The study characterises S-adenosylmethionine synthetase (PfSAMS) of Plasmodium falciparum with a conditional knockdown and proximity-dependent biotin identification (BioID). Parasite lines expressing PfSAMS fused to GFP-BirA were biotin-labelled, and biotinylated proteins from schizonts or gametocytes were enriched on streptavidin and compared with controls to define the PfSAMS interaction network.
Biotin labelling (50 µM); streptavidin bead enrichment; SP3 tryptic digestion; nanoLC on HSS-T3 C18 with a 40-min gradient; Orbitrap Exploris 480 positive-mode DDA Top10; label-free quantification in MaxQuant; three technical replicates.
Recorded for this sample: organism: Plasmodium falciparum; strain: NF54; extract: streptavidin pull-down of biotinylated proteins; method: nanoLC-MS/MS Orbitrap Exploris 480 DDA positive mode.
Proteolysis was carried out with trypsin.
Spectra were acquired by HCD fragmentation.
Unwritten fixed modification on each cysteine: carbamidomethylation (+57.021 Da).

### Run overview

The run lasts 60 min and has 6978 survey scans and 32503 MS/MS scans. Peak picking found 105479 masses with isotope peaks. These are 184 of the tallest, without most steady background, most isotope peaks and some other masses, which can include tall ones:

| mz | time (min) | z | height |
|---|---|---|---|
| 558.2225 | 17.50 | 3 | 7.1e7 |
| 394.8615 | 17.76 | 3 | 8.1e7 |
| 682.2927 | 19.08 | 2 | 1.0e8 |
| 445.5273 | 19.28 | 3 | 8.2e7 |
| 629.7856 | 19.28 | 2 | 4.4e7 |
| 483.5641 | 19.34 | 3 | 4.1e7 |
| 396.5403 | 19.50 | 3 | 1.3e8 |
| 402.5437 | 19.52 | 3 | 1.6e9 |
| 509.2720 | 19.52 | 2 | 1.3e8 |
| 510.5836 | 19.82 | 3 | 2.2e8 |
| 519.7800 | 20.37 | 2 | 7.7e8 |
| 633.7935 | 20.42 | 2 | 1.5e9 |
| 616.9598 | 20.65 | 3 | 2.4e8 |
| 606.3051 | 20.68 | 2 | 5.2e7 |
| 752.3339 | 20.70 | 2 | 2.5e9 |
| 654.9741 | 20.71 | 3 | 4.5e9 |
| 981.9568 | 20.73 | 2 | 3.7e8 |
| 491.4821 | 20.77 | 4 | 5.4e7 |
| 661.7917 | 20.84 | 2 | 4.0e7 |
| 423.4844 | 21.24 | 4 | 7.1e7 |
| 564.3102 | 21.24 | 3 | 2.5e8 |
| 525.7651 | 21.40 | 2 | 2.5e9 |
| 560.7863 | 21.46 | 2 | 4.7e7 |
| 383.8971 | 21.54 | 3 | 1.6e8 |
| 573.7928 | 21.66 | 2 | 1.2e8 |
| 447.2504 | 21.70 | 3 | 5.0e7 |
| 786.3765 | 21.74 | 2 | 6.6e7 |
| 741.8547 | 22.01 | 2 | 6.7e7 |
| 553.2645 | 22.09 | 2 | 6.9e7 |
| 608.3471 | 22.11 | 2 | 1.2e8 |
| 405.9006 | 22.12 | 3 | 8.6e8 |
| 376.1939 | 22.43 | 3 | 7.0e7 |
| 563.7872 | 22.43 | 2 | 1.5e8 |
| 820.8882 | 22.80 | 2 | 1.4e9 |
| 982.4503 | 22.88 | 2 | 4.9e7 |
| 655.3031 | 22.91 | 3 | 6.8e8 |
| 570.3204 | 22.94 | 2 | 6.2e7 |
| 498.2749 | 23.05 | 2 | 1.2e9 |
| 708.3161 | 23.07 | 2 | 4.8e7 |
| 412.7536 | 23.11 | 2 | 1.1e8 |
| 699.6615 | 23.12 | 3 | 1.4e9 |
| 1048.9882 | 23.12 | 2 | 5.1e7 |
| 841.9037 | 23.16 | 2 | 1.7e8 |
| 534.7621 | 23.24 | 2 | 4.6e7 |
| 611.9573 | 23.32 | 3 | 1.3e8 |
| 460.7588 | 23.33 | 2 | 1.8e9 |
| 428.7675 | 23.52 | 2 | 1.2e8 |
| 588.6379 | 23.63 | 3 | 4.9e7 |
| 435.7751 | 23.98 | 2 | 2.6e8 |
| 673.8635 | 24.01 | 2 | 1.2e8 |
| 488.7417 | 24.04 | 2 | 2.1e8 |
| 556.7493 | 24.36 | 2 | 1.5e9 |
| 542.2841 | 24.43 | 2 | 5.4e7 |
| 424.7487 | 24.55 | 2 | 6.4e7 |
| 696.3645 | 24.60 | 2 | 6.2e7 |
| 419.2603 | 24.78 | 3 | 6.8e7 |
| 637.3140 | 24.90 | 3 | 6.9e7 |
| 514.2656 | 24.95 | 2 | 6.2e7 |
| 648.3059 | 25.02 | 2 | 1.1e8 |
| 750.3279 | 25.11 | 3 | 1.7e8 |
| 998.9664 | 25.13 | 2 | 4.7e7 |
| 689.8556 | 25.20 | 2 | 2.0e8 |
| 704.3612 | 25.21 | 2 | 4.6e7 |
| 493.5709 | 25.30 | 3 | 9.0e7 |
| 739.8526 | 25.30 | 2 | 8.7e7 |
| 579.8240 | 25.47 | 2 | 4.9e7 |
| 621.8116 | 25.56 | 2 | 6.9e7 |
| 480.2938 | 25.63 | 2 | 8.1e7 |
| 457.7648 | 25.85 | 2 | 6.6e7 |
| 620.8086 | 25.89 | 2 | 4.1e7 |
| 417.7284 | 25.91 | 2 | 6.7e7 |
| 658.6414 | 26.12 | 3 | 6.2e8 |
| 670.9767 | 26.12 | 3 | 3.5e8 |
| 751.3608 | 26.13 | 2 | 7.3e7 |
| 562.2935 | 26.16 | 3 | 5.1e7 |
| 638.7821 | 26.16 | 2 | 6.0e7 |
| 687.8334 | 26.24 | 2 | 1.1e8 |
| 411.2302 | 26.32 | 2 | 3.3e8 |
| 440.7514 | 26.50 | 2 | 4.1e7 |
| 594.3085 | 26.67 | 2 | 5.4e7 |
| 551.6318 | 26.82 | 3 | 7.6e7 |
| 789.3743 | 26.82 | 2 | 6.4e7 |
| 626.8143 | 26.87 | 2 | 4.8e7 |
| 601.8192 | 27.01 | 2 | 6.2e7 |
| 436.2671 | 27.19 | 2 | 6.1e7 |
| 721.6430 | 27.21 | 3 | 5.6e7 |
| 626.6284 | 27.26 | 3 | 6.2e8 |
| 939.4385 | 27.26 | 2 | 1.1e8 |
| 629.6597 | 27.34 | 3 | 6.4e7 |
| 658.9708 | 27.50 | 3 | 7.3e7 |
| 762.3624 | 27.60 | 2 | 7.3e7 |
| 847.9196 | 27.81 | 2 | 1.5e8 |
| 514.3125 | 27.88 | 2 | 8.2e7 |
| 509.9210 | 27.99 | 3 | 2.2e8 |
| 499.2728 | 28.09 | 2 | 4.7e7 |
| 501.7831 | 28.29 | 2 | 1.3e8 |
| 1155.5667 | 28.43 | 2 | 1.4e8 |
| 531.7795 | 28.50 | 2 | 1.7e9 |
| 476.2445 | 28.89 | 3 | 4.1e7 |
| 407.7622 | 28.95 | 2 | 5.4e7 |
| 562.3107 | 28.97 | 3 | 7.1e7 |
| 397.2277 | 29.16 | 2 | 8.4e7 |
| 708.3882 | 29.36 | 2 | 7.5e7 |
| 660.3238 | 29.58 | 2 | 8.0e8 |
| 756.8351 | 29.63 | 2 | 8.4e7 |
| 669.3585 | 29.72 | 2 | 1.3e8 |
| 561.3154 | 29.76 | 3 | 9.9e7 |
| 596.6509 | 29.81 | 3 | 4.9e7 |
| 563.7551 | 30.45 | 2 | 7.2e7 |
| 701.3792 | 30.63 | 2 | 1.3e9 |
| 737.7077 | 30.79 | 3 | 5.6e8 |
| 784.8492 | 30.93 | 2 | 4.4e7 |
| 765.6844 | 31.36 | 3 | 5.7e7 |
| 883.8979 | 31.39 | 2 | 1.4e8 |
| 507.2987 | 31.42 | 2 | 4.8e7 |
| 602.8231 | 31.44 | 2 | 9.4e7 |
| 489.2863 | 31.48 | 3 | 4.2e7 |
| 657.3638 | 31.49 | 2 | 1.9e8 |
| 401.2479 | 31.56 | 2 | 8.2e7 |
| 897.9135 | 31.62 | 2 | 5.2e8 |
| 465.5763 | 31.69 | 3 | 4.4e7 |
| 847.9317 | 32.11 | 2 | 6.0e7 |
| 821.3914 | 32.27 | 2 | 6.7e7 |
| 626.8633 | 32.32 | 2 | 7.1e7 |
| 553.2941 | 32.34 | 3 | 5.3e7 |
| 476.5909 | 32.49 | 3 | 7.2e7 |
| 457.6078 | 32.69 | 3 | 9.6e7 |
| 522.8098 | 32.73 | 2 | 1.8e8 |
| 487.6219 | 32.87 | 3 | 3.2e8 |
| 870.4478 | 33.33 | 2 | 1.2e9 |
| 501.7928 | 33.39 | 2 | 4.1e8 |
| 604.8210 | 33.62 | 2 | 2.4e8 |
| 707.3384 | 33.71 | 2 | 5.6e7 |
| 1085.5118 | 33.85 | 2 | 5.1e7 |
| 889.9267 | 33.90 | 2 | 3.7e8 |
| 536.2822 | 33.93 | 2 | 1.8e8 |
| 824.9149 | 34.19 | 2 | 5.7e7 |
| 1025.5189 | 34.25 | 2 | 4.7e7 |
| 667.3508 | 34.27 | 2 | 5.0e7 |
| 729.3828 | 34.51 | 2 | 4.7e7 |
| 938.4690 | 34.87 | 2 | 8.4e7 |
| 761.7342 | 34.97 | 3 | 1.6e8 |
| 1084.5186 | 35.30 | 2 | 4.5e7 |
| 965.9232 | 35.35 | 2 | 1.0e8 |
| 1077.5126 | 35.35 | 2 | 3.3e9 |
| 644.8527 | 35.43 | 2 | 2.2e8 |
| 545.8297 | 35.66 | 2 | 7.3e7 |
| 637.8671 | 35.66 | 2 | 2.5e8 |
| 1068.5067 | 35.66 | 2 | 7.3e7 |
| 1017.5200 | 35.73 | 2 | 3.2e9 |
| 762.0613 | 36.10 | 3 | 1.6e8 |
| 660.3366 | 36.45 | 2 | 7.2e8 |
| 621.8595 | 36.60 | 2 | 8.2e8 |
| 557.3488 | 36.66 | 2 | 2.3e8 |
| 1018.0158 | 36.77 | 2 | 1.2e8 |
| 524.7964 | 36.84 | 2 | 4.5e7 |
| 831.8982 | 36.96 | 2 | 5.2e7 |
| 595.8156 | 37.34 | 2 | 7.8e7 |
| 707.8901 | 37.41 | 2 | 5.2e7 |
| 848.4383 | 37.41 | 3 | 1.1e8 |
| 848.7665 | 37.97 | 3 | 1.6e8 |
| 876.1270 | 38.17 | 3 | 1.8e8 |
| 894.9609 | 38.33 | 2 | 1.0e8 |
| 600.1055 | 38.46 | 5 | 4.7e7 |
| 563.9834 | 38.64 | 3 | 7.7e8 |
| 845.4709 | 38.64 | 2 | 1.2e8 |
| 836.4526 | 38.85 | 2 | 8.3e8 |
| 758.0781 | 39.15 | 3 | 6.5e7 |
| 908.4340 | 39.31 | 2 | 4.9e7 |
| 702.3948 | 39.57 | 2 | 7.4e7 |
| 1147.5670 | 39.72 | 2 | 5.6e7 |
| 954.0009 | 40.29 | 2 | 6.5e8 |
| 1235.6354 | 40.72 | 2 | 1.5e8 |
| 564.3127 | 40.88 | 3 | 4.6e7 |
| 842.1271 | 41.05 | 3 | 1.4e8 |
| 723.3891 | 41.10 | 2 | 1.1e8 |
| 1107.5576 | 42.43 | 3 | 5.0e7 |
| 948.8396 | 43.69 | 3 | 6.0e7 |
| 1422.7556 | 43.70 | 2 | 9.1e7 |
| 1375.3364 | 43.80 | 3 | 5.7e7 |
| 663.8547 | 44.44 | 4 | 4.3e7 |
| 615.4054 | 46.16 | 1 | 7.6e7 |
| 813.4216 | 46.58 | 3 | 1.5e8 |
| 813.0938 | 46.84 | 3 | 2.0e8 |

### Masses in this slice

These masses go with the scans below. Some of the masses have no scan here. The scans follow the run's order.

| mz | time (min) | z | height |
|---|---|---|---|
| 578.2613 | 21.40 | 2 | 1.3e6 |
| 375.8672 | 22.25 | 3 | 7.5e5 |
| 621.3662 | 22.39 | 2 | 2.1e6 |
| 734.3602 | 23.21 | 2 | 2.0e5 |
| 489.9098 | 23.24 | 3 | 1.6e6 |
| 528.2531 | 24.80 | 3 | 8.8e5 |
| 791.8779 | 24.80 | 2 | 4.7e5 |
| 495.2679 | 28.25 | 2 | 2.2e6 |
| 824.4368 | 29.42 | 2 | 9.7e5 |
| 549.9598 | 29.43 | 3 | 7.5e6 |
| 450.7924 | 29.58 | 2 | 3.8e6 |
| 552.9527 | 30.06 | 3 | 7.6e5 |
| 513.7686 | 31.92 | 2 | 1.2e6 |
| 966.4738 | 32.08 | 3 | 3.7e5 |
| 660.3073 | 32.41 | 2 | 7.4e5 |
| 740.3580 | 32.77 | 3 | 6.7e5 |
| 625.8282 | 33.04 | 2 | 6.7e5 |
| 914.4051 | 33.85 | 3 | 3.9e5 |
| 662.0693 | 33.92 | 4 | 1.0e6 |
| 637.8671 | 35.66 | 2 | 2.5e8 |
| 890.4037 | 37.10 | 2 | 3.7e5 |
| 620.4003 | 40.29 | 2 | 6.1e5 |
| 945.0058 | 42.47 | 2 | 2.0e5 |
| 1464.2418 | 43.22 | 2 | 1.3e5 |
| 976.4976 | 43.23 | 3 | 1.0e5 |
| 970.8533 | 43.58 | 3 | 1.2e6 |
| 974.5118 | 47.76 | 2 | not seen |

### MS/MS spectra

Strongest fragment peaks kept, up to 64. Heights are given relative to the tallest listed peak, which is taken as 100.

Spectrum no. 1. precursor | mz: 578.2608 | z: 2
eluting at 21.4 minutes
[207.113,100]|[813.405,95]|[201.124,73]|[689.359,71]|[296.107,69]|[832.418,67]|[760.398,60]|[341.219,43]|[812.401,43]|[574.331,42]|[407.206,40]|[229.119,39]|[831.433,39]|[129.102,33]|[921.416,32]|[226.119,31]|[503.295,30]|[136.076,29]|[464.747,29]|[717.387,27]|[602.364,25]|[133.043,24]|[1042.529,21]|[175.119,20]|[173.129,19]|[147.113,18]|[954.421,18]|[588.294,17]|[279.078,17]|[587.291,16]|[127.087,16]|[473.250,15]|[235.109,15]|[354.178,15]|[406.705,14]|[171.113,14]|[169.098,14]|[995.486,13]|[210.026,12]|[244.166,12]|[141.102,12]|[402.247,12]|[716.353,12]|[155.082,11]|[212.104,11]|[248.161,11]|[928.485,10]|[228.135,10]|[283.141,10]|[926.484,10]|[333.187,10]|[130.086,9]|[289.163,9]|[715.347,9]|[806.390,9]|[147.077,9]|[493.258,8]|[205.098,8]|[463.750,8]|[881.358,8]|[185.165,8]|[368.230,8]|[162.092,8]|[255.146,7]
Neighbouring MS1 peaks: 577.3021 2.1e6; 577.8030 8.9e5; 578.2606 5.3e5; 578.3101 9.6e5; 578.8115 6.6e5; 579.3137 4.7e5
Proposed sequence: CYDDSIINR 99%
Fragment assignments:
  175.119 y1
  289.163 y2
  402.247 y3
  602.364 y5
  717.387 y6
  832.418 y7
  995.486 y8
  133.043 a1
  296.107 a2
  136.076 Y immonium
Likely co-fragmented peptide: DILPQNPSNR/2 at m/z 577.30, with b2 229.119, y4 473.250, y5 587.291, y6 715.347, y7 812.401

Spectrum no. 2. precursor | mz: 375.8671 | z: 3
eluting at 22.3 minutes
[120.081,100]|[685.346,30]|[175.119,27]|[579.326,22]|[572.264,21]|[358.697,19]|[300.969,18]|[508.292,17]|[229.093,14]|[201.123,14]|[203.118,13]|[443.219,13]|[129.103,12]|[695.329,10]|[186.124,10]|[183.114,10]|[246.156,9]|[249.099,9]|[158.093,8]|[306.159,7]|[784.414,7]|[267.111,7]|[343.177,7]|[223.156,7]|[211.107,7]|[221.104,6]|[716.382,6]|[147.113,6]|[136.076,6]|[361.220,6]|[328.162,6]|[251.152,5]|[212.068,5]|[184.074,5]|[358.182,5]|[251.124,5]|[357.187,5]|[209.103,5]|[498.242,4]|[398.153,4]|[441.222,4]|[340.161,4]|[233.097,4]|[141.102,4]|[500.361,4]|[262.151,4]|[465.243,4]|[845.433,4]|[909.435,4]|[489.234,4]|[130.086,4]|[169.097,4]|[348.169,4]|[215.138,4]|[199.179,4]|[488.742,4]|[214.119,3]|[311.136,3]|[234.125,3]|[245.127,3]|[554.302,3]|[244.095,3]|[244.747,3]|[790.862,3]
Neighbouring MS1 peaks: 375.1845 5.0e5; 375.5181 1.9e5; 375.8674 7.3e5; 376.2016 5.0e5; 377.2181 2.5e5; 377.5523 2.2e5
Proposed sequence: LNNVLEHMR 99%
Fragment assignments:
  175.119 y1
  306.159 y2
  443.219 y3
  572.264 y4
  685.346 y5
  343.177 y5(2+)
  784.414 y6
  158.093 y1-NH3
  441.222 y7-NH3(2+)
  498.242 y8-NH3(2+)
  211.107 b2-NH3
  328.162 internal NNV
  398.153 internal EHM
Likely co-fragmented peptide: FMEHAFVSR/3 at m/z 375.18, with y2 262.151, y3 361.220, y4 508.292, y5 579.326, y6 716.382, y7 845.433

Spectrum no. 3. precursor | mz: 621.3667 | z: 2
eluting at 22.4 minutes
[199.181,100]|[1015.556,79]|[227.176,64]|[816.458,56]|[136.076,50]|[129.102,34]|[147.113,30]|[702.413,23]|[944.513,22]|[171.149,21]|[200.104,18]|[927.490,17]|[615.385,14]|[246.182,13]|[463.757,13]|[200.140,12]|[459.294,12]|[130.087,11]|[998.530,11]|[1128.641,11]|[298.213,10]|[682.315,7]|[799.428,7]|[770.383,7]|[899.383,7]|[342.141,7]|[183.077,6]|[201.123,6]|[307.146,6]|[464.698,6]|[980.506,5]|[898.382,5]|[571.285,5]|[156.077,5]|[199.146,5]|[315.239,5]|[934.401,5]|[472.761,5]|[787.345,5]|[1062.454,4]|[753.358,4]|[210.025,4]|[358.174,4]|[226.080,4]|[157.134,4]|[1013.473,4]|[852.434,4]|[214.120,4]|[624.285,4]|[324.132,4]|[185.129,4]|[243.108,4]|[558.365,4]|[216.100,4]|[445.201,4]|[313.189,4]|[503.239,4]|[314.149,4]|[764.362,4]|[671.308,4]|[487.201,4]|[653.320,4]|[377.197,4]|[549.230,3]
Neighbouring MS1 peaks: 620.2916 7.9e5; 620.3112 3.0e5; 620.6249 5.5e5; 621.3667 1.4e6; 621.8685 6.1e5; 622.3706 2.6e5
Proposed sequence: ILAQNSGVNVVK 99%
Fragment assignments:
  147.113 y1
  246.182 y2
  459.294 y4
  558.365 y5
  615.385 y6
  702.413 y7
  816.458 y8
  944.513 y9
  472.761 y9(2+)
  1015.556 y10
  1128.641 y11
  227.176 b2
  298.213 b3
  129.102 y1-H2O
  130.087 y1-NH3
  799.428 y8-NH3
  927.490 y9-NH3
  463.757 y9-H2O(2+)
  998.530 y10-NH3
  199.181 a2
  157.134 internal LA-CO
  171.149 internal VV-CO
  185.129 internal LA
  199.146 internal VV
  200.104 internal AQ
  214.120 internal VN
  243.108 internal QN
  313.189 internal LAQ
  314.149 internal AQN
  358.174 internal NSGV

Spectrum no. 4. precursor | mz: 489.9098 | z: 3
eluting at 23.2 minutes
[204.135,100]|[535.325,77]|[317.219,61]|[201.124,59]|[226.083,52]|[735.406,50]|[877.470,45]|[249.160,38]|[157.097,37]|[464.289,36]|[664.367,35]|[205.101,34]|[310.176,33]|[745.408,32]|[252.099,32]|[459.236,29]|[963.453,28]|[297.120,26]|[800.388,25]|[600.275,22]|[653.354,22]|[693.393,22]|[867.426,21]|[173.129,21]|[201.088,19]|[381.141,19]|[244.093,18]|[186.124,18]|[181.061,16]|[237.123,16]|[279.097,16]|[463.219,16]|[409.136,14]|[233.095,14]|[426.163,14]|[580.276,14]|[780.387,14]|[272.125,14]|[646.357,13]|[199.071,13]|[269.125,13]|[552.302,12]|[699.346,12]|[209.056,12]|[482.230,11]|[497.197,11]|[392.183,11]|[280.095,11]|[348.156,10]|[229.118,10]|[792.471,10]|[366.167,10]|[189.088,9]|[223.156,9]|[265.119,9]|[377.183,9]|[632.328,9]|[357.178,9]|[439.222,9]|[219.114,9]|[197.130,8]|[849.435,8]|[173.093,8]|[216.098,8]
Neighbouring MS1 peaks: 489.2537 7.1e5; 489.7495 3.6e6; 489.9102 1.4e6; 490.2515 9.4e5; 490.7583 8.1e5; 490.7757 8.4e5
Proposed sequence: LYDIYTVHSNDK 90%
Fragment assignments:
  463.219 y4
  600.275 y5
  699.346 y6
  800.388 y7
  963.453 y8
  482.230 y8(2+)
  392.183 b3
  249.160 a2
Likely co-fragmented peptide: ENAEAFLGK/2 at m/z 489.75, with y2 204.135, b2 244.093, y3 317.219, y4 464.289, y5 535.325, y6 664.367, y7 735.406

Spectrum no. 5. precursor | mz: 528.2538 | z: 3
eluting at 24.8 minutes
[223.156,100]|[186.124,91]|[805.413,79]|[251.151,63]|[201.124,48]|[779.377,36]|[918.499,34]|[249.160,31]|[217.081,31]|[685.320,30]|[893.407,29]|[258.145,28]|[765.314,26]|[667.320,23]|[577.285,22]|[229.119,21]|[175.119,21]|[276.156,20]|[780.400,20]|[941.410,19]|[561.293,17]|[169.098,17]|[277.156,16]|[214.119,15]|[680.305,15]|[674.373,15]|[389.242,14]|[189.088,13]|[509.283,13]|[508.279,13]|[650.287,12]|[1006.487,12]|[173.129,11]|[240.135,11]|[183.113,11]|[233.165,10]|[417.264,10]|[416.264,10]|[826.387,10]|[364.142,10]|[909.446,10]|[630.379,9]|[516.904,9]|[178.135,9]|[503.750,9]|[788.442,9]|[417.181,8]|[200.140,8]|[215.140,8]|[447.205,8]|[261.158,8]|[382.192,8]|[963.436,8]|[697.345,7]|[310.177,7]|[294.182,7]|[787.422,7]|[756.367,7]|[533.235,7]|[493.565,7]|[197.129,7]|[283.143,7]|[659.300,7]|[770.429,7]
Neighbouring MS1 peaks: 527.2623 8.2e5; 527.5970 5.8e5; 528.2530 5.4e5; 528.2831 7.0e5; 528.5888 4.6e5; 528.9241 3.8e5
Proposed sequence: NVSEFLKDENMEK 99%
Fragment assignments:
  276.156 y2
  650.287 y5
  765.314 y6
  893.407 y7
  447.205 y7(2+)
  1006.487 y8
  503.750 y8(2+)
  577.285 y9(2+)
  685.320 y11(2+)
  214.119 b2
  258.145 y2-H2O
  283.143 b3-H2O
  186.124 a2
Likely co-fragmented peptide: HIMLGDLEK/2 at m/z 528.28, with b2 251.151, b3 382.192, y3 389.242, y5 561.293, y6 674.373, y7 805.413, y8 918.499

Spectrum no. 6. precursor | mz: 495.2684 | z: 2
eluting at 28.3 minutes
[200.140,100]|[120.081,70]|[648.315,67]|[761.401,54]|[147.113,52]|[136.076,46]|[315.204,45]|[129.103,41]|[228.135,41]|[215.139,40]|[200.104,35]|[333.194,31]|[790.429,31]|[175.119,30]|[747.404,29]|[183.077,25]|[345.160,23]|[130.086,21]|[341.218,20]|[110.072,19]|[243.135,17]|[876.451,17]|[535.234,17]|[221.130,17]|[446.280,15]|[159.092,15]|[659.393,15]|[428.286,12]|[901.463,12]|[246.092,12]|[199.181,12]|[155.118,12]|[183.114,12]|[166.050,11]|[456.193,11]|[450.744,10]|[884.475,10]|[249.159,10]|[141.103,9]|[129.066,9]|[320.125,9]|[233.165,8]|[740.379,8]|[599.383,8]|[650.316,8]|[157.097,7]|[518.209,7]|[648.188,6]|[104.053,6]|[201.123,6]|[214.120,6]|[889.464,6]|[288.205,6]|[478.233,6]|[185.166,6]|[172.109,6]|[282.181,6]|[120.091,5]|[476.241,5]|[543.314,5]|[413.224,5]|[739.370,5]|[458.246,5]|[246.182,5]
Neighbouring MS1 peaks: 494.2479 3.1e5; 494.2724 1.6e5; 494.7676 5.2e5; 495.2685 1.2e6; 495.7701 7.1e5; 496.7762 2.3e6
Proposed sequence: IEGFDLPAK 90%
Fragment assignments:
  147.113 y1
  315.204 y3
  428.286 y4
  543.314 y5
  747.404 y7
  876.451 y8
  243.135 b2
  129.103 y1-H2O
  130.086 y1-NH3
  200.140 y2-H2O
  201.123 y2-NH3
  215.139 a2
  282.181 internal LPA
  320.125 internal GFD
  120.081 F immonium

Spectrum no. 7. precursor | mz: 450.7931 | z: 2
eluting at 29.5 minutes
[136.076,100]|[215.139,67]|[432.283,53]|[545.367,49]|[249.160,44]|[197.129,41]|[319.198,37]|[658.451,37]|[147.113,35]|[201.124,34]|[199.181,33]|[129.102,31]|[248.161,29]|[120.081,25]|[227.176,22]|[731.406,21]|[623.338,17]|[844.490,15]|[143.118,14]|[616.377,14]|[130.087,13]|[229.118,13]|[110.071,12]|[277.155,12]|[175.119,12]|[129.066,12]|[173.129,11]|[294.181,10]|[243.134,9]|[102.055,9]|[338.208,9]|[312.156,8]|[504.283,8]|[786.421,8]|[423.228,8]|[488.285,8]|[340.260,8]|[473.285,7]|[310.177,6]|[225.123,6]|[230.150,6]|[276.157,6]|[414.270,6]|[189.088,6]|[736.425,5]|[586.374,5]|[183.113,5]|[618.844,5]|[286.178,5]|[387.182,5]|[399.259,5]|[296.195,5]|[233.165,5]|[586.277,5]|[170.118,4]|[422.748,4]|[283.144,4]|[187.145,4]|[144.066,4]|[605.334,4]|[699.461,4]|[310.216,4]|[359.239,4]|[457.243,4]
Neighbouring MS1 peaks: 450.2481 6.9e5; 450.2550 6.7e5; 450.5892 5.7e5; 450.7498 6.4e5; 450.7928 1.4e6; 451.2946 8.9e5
Proposed sequence: EIIILATK 99%
Fragment assignments:
  147.113 y1
  248.161 y2
  319.198 y3
  432.283 y4
  545.367 y5
  658.451 y6
  243.134 b2
  129.102 y1-H2O
  130.087 y1-NH3
  230.150 y2-H2O
  414.270 y4-H2O
  225.123 b2-H2O
  338.208 b3-H2O
  102.055 a1
  215.139 a2
  286.178 internal LAT
  340.260 internal III
  399.259 internal ILAT

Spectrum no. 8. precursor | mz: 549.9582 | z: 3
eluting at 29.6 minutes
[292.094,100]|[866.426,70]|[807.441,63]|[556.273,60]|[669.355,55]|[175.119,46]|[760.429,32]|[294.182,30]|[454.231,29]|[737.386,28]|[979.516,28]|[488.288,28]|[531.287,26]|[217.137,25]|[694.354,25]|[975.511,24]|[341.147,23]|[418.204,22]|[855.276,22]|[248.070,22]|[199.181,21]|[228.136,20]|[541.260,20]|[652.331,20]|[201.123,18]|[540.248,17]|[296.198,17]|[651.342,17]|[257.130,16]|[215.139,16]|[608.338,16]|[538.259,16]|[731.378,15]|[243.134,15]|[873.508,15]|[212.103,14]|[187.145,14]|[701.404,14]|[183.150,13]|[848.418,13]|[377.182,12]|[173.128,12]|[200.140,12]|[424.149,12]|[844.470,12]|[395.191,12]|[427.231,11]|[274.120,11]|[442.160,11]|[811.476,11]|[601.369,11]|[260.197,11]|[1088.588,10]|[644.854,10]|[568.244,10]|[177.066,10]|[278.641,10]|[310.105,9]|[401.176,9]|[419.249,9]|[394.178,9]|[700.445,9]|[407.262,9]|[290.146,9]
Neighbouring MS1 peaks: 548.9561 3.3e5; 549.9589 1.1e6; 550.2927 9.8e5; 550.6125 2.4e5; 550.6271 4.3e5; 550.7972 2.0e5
Proposed sequence: KSPNELIEENSIFK 99%
Fragment assignments:
  294.182 y2
  407.262 y3
  608.338 y5
  737.386 y6
  866.426 y7
  979.516 y8
  427.231 b4
  556.273 b5
  278.641 b5(2+)
  669.355 b6
  848.418 y7-H2O
  538.259 b5-H2O
  651.342 b6-H2O
  652.331 b6-NH3
  341.147 internal PNE
  454.231 internal PNEL

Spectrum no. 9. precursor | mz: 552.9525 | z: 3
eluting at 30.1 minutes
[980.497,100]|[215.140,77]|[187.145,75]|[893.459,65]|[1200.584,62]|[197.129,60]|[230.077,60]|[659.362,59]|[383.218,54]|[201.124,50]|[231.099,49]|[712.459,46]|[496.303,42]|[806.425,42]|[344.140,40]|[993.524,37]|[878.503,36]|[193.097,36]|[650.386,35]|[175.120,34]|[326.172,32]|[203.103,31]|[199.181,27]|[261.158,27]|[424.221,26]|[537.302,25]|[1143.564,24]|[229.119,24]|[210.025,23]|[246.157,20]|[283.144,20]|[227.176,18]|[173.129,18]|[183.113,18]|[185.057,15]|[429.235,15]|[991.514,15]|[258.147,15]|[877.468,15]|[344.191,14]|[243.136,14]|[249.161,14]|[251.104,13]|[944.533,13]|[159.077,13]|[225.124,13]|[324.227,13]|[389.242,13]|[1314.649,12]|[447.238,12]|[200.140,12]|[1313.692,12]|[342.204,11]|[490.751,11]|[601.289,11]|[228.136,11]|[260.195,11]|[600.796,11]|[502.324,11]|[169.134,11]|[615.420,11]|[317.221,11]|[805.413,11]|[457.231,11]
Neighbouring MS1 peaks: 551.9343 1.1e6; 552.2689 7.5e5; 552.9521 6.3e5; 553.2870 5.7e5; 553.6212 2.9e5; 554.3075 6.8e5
Proposed sequence: ITELGYSSFYIHAR 99%
Fragment assignments:
  175.120 y1
  246.157 y2
  383.218 y3
  496.303 y4
  659.362 y5
  806.425 y6
  893.459 y7
  447.238 y7(2+)
  980.497 y8
  490.751 y8(2+)
  1143.564 y9
  1200.584 y10
  600.796 y10(2+)
  215.140 b2
  197.129 b2-H2O
  326.172 b3-H2O
  187.145 a2
  203.103 internal TE-CO
  225.124 internal EL-H2O
  231.099 internal TE
  243.136 internal EL
  251.104 internal YS

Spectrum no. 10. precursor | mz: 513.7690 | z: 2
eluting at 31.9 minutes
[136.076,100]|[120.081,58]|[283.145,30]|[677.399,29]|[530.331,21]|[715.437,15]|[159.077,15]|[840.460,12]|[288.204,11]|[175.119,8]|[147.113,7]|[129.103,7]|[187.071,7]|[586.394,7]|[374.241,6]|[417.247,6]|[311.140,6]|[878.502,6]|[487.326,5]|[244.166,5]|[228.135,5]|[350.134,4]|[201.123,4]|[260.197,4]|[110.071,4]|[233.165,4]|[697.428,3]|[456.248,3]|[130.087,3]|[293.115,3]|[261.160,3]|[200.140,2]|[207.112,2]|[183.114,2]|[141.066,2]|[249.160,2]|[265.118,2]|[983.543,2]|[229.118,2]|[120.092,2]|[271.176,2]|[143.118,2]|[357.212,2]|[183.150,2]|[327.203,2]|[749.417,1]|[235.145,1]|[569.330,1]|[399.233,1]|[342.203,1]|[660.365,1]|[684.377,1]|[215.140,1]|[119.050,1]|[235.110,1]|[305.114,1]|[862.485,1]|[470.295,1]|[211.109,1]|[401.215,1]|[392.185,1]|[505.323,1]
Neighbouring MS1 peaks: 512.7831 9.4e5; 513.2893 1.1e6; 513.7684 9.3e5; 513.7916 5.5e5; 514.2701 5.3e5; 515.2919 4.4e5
Proposed sequence: DAYFIEIR 99%
Fragment assignments:
  175.119 y1
  288.204 y2
  417.247 y3
  530.331 y4
  677.399 y5
  840.460 y6
  456.248 y7(2+)
  187.071 b2
  350.134 b3
  271.176 y2-NH3
  399.233 y3-H2O
  660.365 y5-NH3
  159.077 a2
  207.112 internal AY-CO
  233.165 internal FI-CO
  235.110 internal AY
  261.160 internal FI
  283.145 internal YF-CO
  311.140 internal YF
  120.081 F immonium
  136.076 Y immonium

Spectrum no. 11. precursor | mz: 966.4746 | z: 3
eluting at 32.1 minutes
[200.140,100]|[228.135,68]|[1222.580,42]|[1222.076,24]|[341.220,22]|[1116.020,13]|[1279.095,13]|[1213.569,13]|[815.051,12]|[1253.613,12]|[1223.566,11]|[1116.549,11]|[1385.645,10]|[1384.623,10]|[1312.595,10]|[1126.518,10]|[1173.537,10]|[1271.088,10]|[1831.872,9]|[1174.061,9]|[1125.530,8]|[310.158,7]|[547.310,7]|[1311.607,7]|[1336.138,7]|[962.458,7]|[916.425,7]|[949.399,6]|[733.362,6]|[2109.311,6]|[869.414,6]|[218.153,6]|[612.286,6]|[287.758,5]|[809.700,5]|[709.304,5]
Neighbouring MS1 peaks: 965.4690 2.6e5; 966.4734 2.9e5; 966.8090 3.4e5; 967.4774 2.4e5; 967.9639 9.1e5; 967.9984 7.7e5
Proposed sequence: NIINPDGTLQNGYIMGDKNEYSELAK 90%
Fragment assignments:
  218.153 y2
  547.310 y5
  1253.613 y11
  1384.623 y12
  1831.872 y16
  916.425 y16(2+)
  1116.020 y20(2+)
  1173.537 y21(2+)
  1222.076 y22(2+)
  1279.095 y23(2+)
  228.135 b2
  341.220 b3
  1213.569 y22-NH3(2+)
  200.140 a2
  1222.580 y22(2+) iso1

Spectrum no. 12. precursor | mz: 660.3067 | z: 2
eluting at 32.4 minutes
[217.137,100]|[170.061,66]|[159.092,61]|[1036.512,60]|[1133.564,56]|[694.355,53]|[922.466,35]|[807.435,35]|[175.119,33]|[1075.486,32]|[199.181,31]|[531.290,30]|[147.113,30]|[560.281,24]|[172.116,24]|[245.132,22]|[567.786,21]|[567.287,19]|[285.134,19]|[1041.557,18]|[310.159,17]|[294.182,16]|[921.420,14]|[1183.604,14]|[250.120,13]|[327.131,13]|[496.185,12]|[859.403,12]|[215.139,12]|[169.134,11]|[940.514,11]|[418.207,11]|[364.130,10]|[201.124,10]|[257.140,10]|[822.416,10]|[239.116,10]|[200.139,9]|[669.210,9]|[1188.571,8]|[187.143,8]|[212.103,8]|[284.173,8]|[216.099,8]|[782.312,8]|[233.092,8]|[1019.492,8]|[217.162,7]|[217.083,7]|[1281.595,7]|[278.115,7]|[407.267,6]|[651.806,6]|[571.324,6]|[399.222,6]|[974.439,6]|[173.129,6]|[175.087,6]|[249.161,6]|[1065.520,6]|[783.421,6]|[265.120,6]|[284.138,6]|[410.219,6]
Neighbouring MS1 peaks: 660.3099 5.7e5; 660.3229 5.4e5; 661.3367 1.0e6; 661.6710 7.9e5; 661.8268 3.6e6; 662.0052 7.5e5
Proposed sequence: MITDYCEIFK 95%
Fragment assignments:
  147.113 y1
  294.182 y2
  407.267 y3
  859.403 y6
  974.439 y7
  1075.486 y8
  1188.571 y9
  245.132 b2
  217.137 a2

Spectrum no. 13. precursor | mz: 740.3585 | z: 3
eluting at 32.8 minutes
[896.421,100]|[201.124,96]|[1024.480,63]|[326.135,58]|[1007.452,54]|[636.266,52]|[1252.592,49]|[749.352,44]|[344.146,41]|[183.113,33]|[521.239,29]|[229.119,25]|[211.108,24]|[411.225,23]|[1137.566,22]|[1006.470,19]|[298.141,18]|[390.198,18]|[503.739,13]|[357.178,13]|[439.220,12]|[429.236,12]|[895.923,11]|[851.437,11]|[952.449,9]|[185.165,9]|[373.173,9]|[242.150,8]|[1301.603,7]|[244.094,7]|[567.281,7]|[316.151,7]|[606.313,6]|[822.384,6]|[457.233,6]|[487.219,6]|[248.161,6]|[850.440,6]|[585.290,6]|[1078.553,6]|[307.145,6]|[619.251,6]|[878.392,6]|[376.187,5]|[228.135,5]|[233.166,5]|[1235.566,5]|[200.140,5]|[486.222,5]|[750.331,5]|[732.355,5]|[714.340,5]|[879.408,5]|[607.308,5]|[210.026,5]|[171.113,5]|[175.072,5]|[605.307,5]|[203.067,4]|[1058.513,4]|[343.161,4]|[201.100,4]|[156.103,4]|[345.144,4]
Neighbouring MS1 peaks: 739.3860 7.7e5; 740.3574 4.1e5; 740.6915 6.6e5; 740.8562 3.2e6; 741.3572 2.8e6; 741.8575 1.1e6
Proposed sequence: DSILFDNINEKEYFNETK 90%
Fragment assignments:
  248.161 y2
  1058.513 y8
  1301.603 y10
  822.384 y13(2+)
  895.923 y14(2+)
  952.449 y15(2+)
  203.067 b2
  316.151 b3
  429.236 b4
  298.141 b3-H2O
  411.225 b4-H2O
  175.072 a2
Likely co-fragmented peptide: EVDIQFIDMNEK/2 at m/z 740.86, with b2 229.119, b3 344.146, y3 390.198, b4 457.233, y4 521.239, b5 585.290, y5 636.266, b6 732.355, y6 749.352, y7 896.421, y8 1024.480, y9 1137.566, y10 1252.592

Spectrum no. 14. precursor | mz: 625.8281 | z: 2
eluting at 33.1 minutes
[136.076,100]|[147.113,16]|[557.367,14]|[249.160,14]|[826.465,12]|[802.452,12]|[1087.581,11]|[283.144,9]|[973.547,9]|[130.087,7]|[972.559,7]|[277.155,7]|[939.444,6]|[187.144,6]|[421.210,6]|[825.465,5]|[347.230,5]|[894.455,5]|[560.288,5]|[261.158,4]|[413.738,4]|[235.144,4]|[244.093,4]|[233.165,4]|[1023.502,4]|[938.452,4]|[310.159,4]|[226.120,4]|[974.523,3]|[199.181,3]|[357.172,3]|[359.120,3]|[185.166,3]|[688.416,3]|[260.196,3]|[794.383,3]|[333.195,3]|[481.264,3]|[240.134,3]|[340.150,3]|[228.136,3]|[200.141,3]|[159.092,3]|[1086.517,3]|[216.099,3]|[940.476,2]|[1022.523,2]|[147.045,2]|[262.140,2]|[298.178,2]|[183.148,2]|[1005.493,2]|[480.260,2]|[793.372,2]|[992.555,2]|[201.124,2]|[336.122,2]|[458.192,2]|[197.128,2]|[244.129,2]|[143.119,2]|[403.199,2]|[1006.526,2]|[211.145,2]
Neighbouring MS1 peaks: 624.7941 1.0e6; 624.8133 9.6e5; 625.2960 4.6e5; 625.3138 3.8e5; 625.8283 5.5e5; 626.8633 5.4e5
Proposed sequence: YN(+0.98)GINMPLSLK 99%
Fragment assignments:
  147.113 y1
  260.196 y2
  347.230 y3
  557.367 y5
  688.416 y6
  802.452 y7
  972.559 y9
  1087.581 y10
  336.122 b3
  130.087 y1-NH3
  183.148 internal PL-CO
  200.141 internal IN-CO
  201.124 internal LS
  211.145 internal PL
  228.136 internal IN
  298.178 internal PLS
  136.076 Y immonium

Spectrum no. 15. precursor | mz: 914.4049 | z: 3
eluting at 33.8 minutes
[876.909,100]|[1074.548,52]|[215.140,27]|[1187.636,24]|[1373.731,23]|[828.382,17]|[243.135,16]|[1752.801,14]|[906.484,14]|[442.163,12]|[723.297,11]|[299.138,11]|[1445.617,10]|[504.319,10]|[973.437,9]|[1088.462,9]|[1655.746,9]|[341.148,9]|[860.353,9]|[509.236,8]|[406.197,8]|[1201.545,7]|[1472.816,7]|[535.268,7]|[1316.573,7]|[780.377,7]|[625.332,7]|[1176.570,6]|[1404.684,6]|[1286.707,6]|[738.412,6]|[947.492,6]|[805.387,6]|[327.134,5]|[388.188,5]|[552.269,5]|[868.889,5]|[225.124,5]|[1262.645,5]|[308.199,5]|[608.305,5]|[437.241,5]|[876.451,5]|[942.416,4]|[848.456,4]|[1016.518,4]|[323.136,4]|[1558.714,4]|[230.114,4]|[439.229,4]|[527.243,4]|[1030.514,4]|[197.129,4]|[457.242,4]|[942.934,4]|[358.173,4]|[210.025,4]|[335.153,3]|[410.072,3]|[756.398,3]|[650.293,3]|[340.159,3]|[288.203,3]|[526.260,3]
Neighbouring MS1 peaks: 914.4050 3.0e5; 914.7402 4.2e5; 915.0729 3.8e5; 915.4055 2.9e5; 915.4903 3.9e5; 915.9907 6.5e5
Proposed sequence: EIYYDSSMPPIEDIDIHCEVCR 99%
Fragment assignments:
  335.153 y2
  723.297 y5
  860.353 y6
  973.437 y7
  1088.462 y8
  1201.545 y9
  1316.573 y10
  1445.617 y11
  1558.714 y12
  1655.746 y13
  828.382 y13(2+)
  1752.801 y14
  876.909 y14(2+)
  942.416 y15(2+)
  243.135 b2
  406.197 b3
  225.124 b2-H2O
  388.188 b3-H2O
  215.140 a2
  299.138 internal YY-CO
  308.199 internal PPI
  327.134 internal YY
  437.241 internal PPIE
  442.163 internal YYD
  552.269 internal PPIED

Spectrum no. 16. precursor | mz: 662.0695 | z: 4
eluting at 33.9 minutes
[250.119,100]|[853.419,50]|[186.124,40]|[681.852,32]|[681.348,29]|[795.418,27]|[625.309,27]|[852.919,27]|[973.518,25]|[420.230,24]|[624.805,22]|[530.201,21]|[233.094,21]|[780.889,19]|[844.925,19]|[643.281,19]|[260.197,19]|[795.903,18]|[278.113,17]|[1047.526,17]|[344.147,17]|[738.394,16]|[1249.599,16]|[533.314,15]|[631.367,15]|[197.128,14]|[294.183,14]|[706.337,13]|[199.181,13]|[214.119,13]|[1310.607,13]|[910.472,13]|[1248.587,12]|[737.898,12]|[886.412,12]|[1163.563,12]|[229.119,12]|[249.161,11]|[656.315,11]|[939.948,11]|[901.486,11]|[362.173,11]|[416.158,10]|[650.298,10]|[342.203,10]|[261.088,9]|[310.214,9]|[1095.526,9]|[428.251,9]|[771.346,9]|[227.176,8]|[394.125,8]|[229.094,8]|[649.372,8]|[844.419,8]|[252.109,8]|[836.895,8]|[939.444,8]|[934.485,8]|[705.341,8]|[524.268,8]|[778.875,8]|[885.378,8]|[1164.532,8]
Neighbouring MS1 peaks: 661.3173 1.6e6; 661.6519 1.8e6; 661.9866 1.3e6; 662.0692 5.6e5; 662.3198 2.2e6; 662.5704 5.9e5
Proposed sequence: DYHNIQNNFNANNIDNISHIFK 90%
Fragment assignments:
  294.183 y2
  631.367 y5
  973.518 y8
  416.158 b3
  530.201 b4
  643.281 b5
  771.346 b6
  885.378 b7
  261.088 b2-H2O
Likely co-fragmented peptide: NYDDLLSNHDYVICLK/3 at m/z 661.32, with y2 260.197, b2 278.113, y3 420.230, y4 533.314, y7 910.472, y8 1047.526

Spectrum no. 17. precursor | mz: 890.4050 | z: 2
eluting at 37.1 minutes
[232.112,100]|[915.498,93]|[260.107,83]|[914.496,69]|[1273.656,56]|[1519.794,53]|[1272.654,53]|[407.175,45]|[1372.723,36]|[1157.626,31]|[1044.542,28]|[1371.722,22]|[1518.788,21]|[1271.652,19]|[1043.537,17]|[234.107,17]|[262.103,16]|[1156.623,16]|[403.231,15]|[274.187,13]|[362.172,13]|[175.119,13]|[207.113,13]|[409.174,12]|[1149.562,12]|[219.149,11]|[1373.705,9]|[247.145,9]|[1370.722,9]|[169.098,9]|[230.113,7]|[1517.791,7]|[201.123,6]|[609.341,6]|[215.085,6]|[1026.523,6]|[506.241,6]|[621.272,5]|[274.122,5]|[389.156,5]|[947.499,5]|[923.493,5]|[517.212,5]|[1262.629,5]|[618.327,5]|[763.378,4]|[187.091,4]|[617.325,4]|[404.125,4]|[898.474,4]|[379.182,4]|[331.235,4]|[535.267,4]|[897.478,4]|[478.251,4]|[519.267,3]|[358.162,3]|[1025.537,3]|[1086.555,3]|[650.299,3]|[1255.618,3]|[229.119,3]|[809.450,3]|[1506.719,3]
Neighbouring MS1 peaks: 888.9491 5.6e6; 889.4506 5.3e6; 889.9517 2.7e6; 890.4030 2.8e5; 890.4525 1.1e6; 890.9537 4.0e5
Proposed sequence: AYDDDNYNSIFMALK 90%
Fragment assignments:
  331.235 y3
  609.341 y5
  809.450 y7
  923.493 y8
  1086.555 y9
  535.267 y9-NH3(2+)
  207.113 a2

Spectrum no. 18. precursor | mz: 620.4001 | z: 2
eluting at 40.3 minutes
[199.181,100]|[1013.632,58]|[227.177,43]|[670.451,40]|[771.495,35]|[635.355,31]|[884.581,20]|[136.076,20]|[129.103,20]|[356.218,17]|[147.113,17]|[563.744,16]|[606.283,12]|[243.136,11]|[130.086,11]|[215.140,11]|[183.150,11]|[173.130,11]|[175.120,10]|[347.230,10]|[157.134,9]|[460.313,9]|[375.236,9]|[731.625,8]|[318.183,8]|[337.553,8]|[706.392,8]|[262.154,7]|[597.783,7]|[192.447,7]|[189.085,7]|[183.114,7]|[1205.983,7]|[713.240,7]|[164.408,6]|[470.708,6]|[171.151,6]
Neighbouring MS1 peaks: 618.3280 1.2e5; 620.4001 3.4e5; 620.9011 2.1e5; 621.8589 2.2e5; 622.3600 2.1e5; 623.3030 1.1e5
Proposed sequence: IIEITPILSIK 99%
Fragment assignments:
  147.113 y1
  347.230 y3
  460.313 y4
  670.451 y6
  771.495 y7
  884.581 y8
  1013.632 y9
  227.177 b2
  356.218 b3
  129.103 y1-H2O
  130.086 y1-NH3
  199.181 a2
  215.140 internal IT
  243.136 internal IE

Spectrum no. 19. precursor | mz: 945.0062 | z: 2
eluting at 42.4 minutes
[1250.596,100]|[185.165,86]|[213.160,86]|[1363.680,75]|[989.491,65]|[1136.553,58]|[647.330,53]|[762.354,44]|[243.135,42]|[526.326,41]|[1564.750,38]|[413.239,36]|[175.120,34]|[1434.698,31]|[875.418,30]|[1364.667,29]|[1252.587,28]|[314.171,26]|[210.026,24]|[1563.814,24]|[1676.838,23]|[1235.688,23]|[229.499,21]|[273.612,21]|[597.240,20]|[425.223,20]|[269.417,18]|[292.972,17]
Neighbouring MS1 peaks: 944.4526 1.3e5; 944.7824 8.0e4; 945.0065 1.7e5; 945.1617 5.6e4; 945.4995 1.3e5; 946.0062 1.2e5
Proposed sequence: VILEALNFNIDINNMR 99%
Fragment assignments:
  175.120 y1
  647.330 y5
  762.354 y6
  989.491 y8
  1136.553 y9
  1250.596 y10
  1363.680 y11
  1434.698 y12
  1676.838 y14
  213.160 b2
  526.326 b5
  185.165 a2
  243.135 internal LE
  314.171 internal LEA

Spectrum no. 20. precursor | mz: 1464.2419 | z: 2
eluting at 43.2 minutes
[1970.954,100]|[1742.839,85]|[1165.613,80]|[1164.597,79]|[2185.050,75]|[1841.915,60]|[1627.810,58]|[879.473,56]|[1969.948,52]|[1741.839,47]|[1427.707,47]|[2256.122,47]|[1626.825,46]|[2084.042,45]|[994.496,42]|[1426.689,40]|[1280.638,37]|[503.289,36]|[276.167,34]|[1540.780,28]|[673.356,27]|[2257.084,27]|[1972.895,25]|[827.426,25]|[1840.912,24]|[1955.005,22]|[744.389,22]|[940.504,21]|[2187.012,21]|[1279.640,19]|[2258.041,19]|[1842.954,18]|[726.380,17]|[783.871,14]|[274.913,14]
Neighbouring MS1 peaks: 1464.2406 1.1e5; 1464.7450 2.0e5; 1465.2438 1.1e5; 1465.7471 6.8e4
Proposed sequence: VLSSSAQATIEVDSLFDGIDYNVNITR 99%
Fragment assignments:
  276.167 y2
  503.289 y4
  879.473 y7
  994.496 y8
  1164.597 y10
  1279.640 y11
  1426.689 y12
  1626.825 y14
  1741.839 y15
  1840.912 y16
  1969.948 y17
  673.356 b7
  744.389 b8
  726.380 b8-H2O
  827.426 b9-H2O
  940.504 b10-H2O
  1742.839 y15 iso1
  1970.954 y17 iso1

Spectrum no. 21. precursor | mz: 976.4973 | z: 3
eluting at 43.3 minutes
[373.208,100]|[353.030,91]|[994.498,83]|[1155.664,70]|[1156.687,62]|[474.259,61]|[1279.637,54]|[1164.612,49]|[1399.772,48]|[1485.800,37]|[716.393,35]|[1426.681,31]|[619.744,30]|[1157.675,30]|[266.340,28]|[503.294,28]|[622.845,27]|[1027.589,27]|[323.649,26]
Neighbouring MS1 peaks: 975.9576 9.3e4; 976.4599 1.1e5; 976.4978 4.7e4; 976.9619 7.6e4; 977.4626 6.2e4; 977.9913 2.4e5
Same neutral mass as scan 20, in a different charge state and at about the same time. The peaks in common include scan 20's y4, y8, y10, y11 and y12.
Proposed sequence: VLSSSAQATIEVDSLFDGIDYNVNITR 90%
Fragment assignments:
  503.294 y4
  716.393 y6
  994.498 y8
  1164.612 y10
  1279.637 y11
  1426.681 y12
  474.259 b5

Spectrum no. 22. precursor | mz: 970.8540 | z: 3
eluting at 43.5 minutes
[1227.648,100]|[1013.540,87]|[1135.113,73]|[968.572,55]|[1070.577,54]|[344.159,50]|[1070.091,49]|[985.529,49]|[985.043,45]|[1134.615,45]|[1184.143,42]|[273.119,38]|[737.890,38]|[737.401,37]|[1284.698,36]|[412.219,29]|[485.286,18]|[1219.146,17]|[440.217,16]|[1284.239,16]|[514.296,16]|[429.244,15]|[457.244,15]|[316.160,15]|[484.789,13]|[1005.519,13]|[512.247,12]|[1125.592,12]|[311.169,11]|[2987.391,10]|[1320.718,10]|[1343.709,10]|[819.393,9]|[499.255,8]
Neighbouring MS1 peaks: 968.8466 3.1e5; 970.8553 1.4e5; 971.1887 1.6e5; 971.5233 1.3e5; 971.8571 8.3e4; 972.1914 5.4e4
Proposed sequence: TGNALSVELGPGILDNIYDGIQRPLER 90%
Fragment assignments:
  514.296 y4
  968.572 y8
  484.789 y8(2+)
  737.401 y12(2+)
  985.043 y17(2+)
  1013.540 y18(2+)
  1070.091 y19(2+)
  1134.615 y20(2+)
  1184.143 y21(2+)
  1227.648 y22(2+)
  273.119 b3
  344.159 b4
  457.244 b5
  1125.592 y20-H2O(2+)
  1219.146 y22-NH3(2+)
  440.217 b5-NH3
  1135.113 y20(2+) iso1

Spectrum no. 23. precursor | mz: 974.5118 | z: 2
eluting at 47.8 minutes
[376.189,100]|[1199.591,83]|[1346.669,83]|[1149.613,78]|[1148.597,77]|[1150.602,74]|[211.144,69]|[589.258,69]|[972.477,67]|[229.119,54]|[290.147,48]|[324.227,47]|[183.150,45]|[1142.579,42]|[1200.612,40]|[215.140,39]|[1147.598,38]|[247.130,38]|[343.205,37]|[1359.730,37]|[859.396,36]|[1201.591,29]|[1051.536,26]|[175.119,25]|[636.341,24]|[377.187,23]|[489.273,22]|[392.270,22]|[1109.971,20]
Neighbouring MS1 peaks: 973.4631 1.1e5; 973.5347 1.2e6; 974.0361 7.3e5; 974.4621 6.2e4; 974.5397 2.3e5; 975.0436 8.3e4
Proposed sequence: IDFLLFGGILGNVPSDDR 99%
Fragment assignments:
  175.119 y1
  290.147 y2
  589.258 y5
  859.396 y8
  972.477 y9
  1142.579 y11
  1199.591 y12
  1346.669 y13
  229.119 b2
  376.189 b3
  489.273 b4

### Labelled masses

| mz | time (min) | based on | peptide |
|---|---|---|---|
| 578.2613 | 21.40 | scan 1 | CYDDSIINR |
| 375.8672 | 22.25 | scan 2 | LNNVLEHMR |
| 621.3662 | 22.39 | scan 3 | ILAQNSGVNVVK |
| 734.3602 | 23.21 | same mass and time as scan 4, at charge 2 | LYDIYTVHSNDK |
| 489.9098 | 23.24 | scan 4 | LYDIYTVHSNDK |
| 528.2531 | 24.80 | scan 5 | NVSEFLKDENMEK |
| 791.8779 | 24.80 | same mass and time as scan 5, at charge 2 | NVSEFLKDENMEK |
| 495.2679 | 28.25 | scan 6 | IEGFDLPAK |
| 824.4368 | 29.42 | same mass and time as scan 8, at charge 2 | KSPNELIEENSIFK |
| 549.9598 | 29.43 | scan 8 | KSPNELIEENSIFK |
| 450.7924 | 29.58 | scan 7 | EIIILATK |
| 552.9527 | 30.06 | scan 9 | ITELGYSSFYIHAR |
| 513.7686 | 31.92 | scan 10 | DAYFIEIR |
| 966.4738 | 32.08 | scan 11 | NIINPDGTLQNGYIMGDKNEYSELAK |
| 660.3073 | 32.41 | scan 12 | MITDYCEIFK |
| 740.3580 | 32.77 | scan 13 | DSILFDNINEKEYFNETK |
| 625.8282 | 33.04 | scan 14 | YN(+0.98)GINMPLSLK |
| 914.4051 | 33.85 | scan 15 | EIYYDSSMPPIEDIDIHCEVCR |
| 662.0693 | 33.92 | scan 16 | DYHNIQNNFNANNIDNISHIFK |
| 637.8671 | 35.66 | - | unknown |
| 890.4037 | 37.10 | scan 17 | AYDDDNYNSIFMALK |
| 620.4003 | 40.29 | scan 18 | IIEITPILSIK |
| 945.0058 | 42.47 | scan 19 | VILEALNFNIDINNMR |
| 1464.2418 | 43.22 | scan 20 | VLSSSAQATIEVDSLFDGIDYNVNITR |
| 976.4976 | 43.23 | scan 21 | VLSSSAQATIEVDSLFDGIDYNVNITR |
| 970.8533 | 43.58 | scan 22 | TGNALSVELGPGILDNIYDGIQRPLER |
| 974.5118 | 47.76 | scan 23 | IDFLLFGGILGNVPSDDR |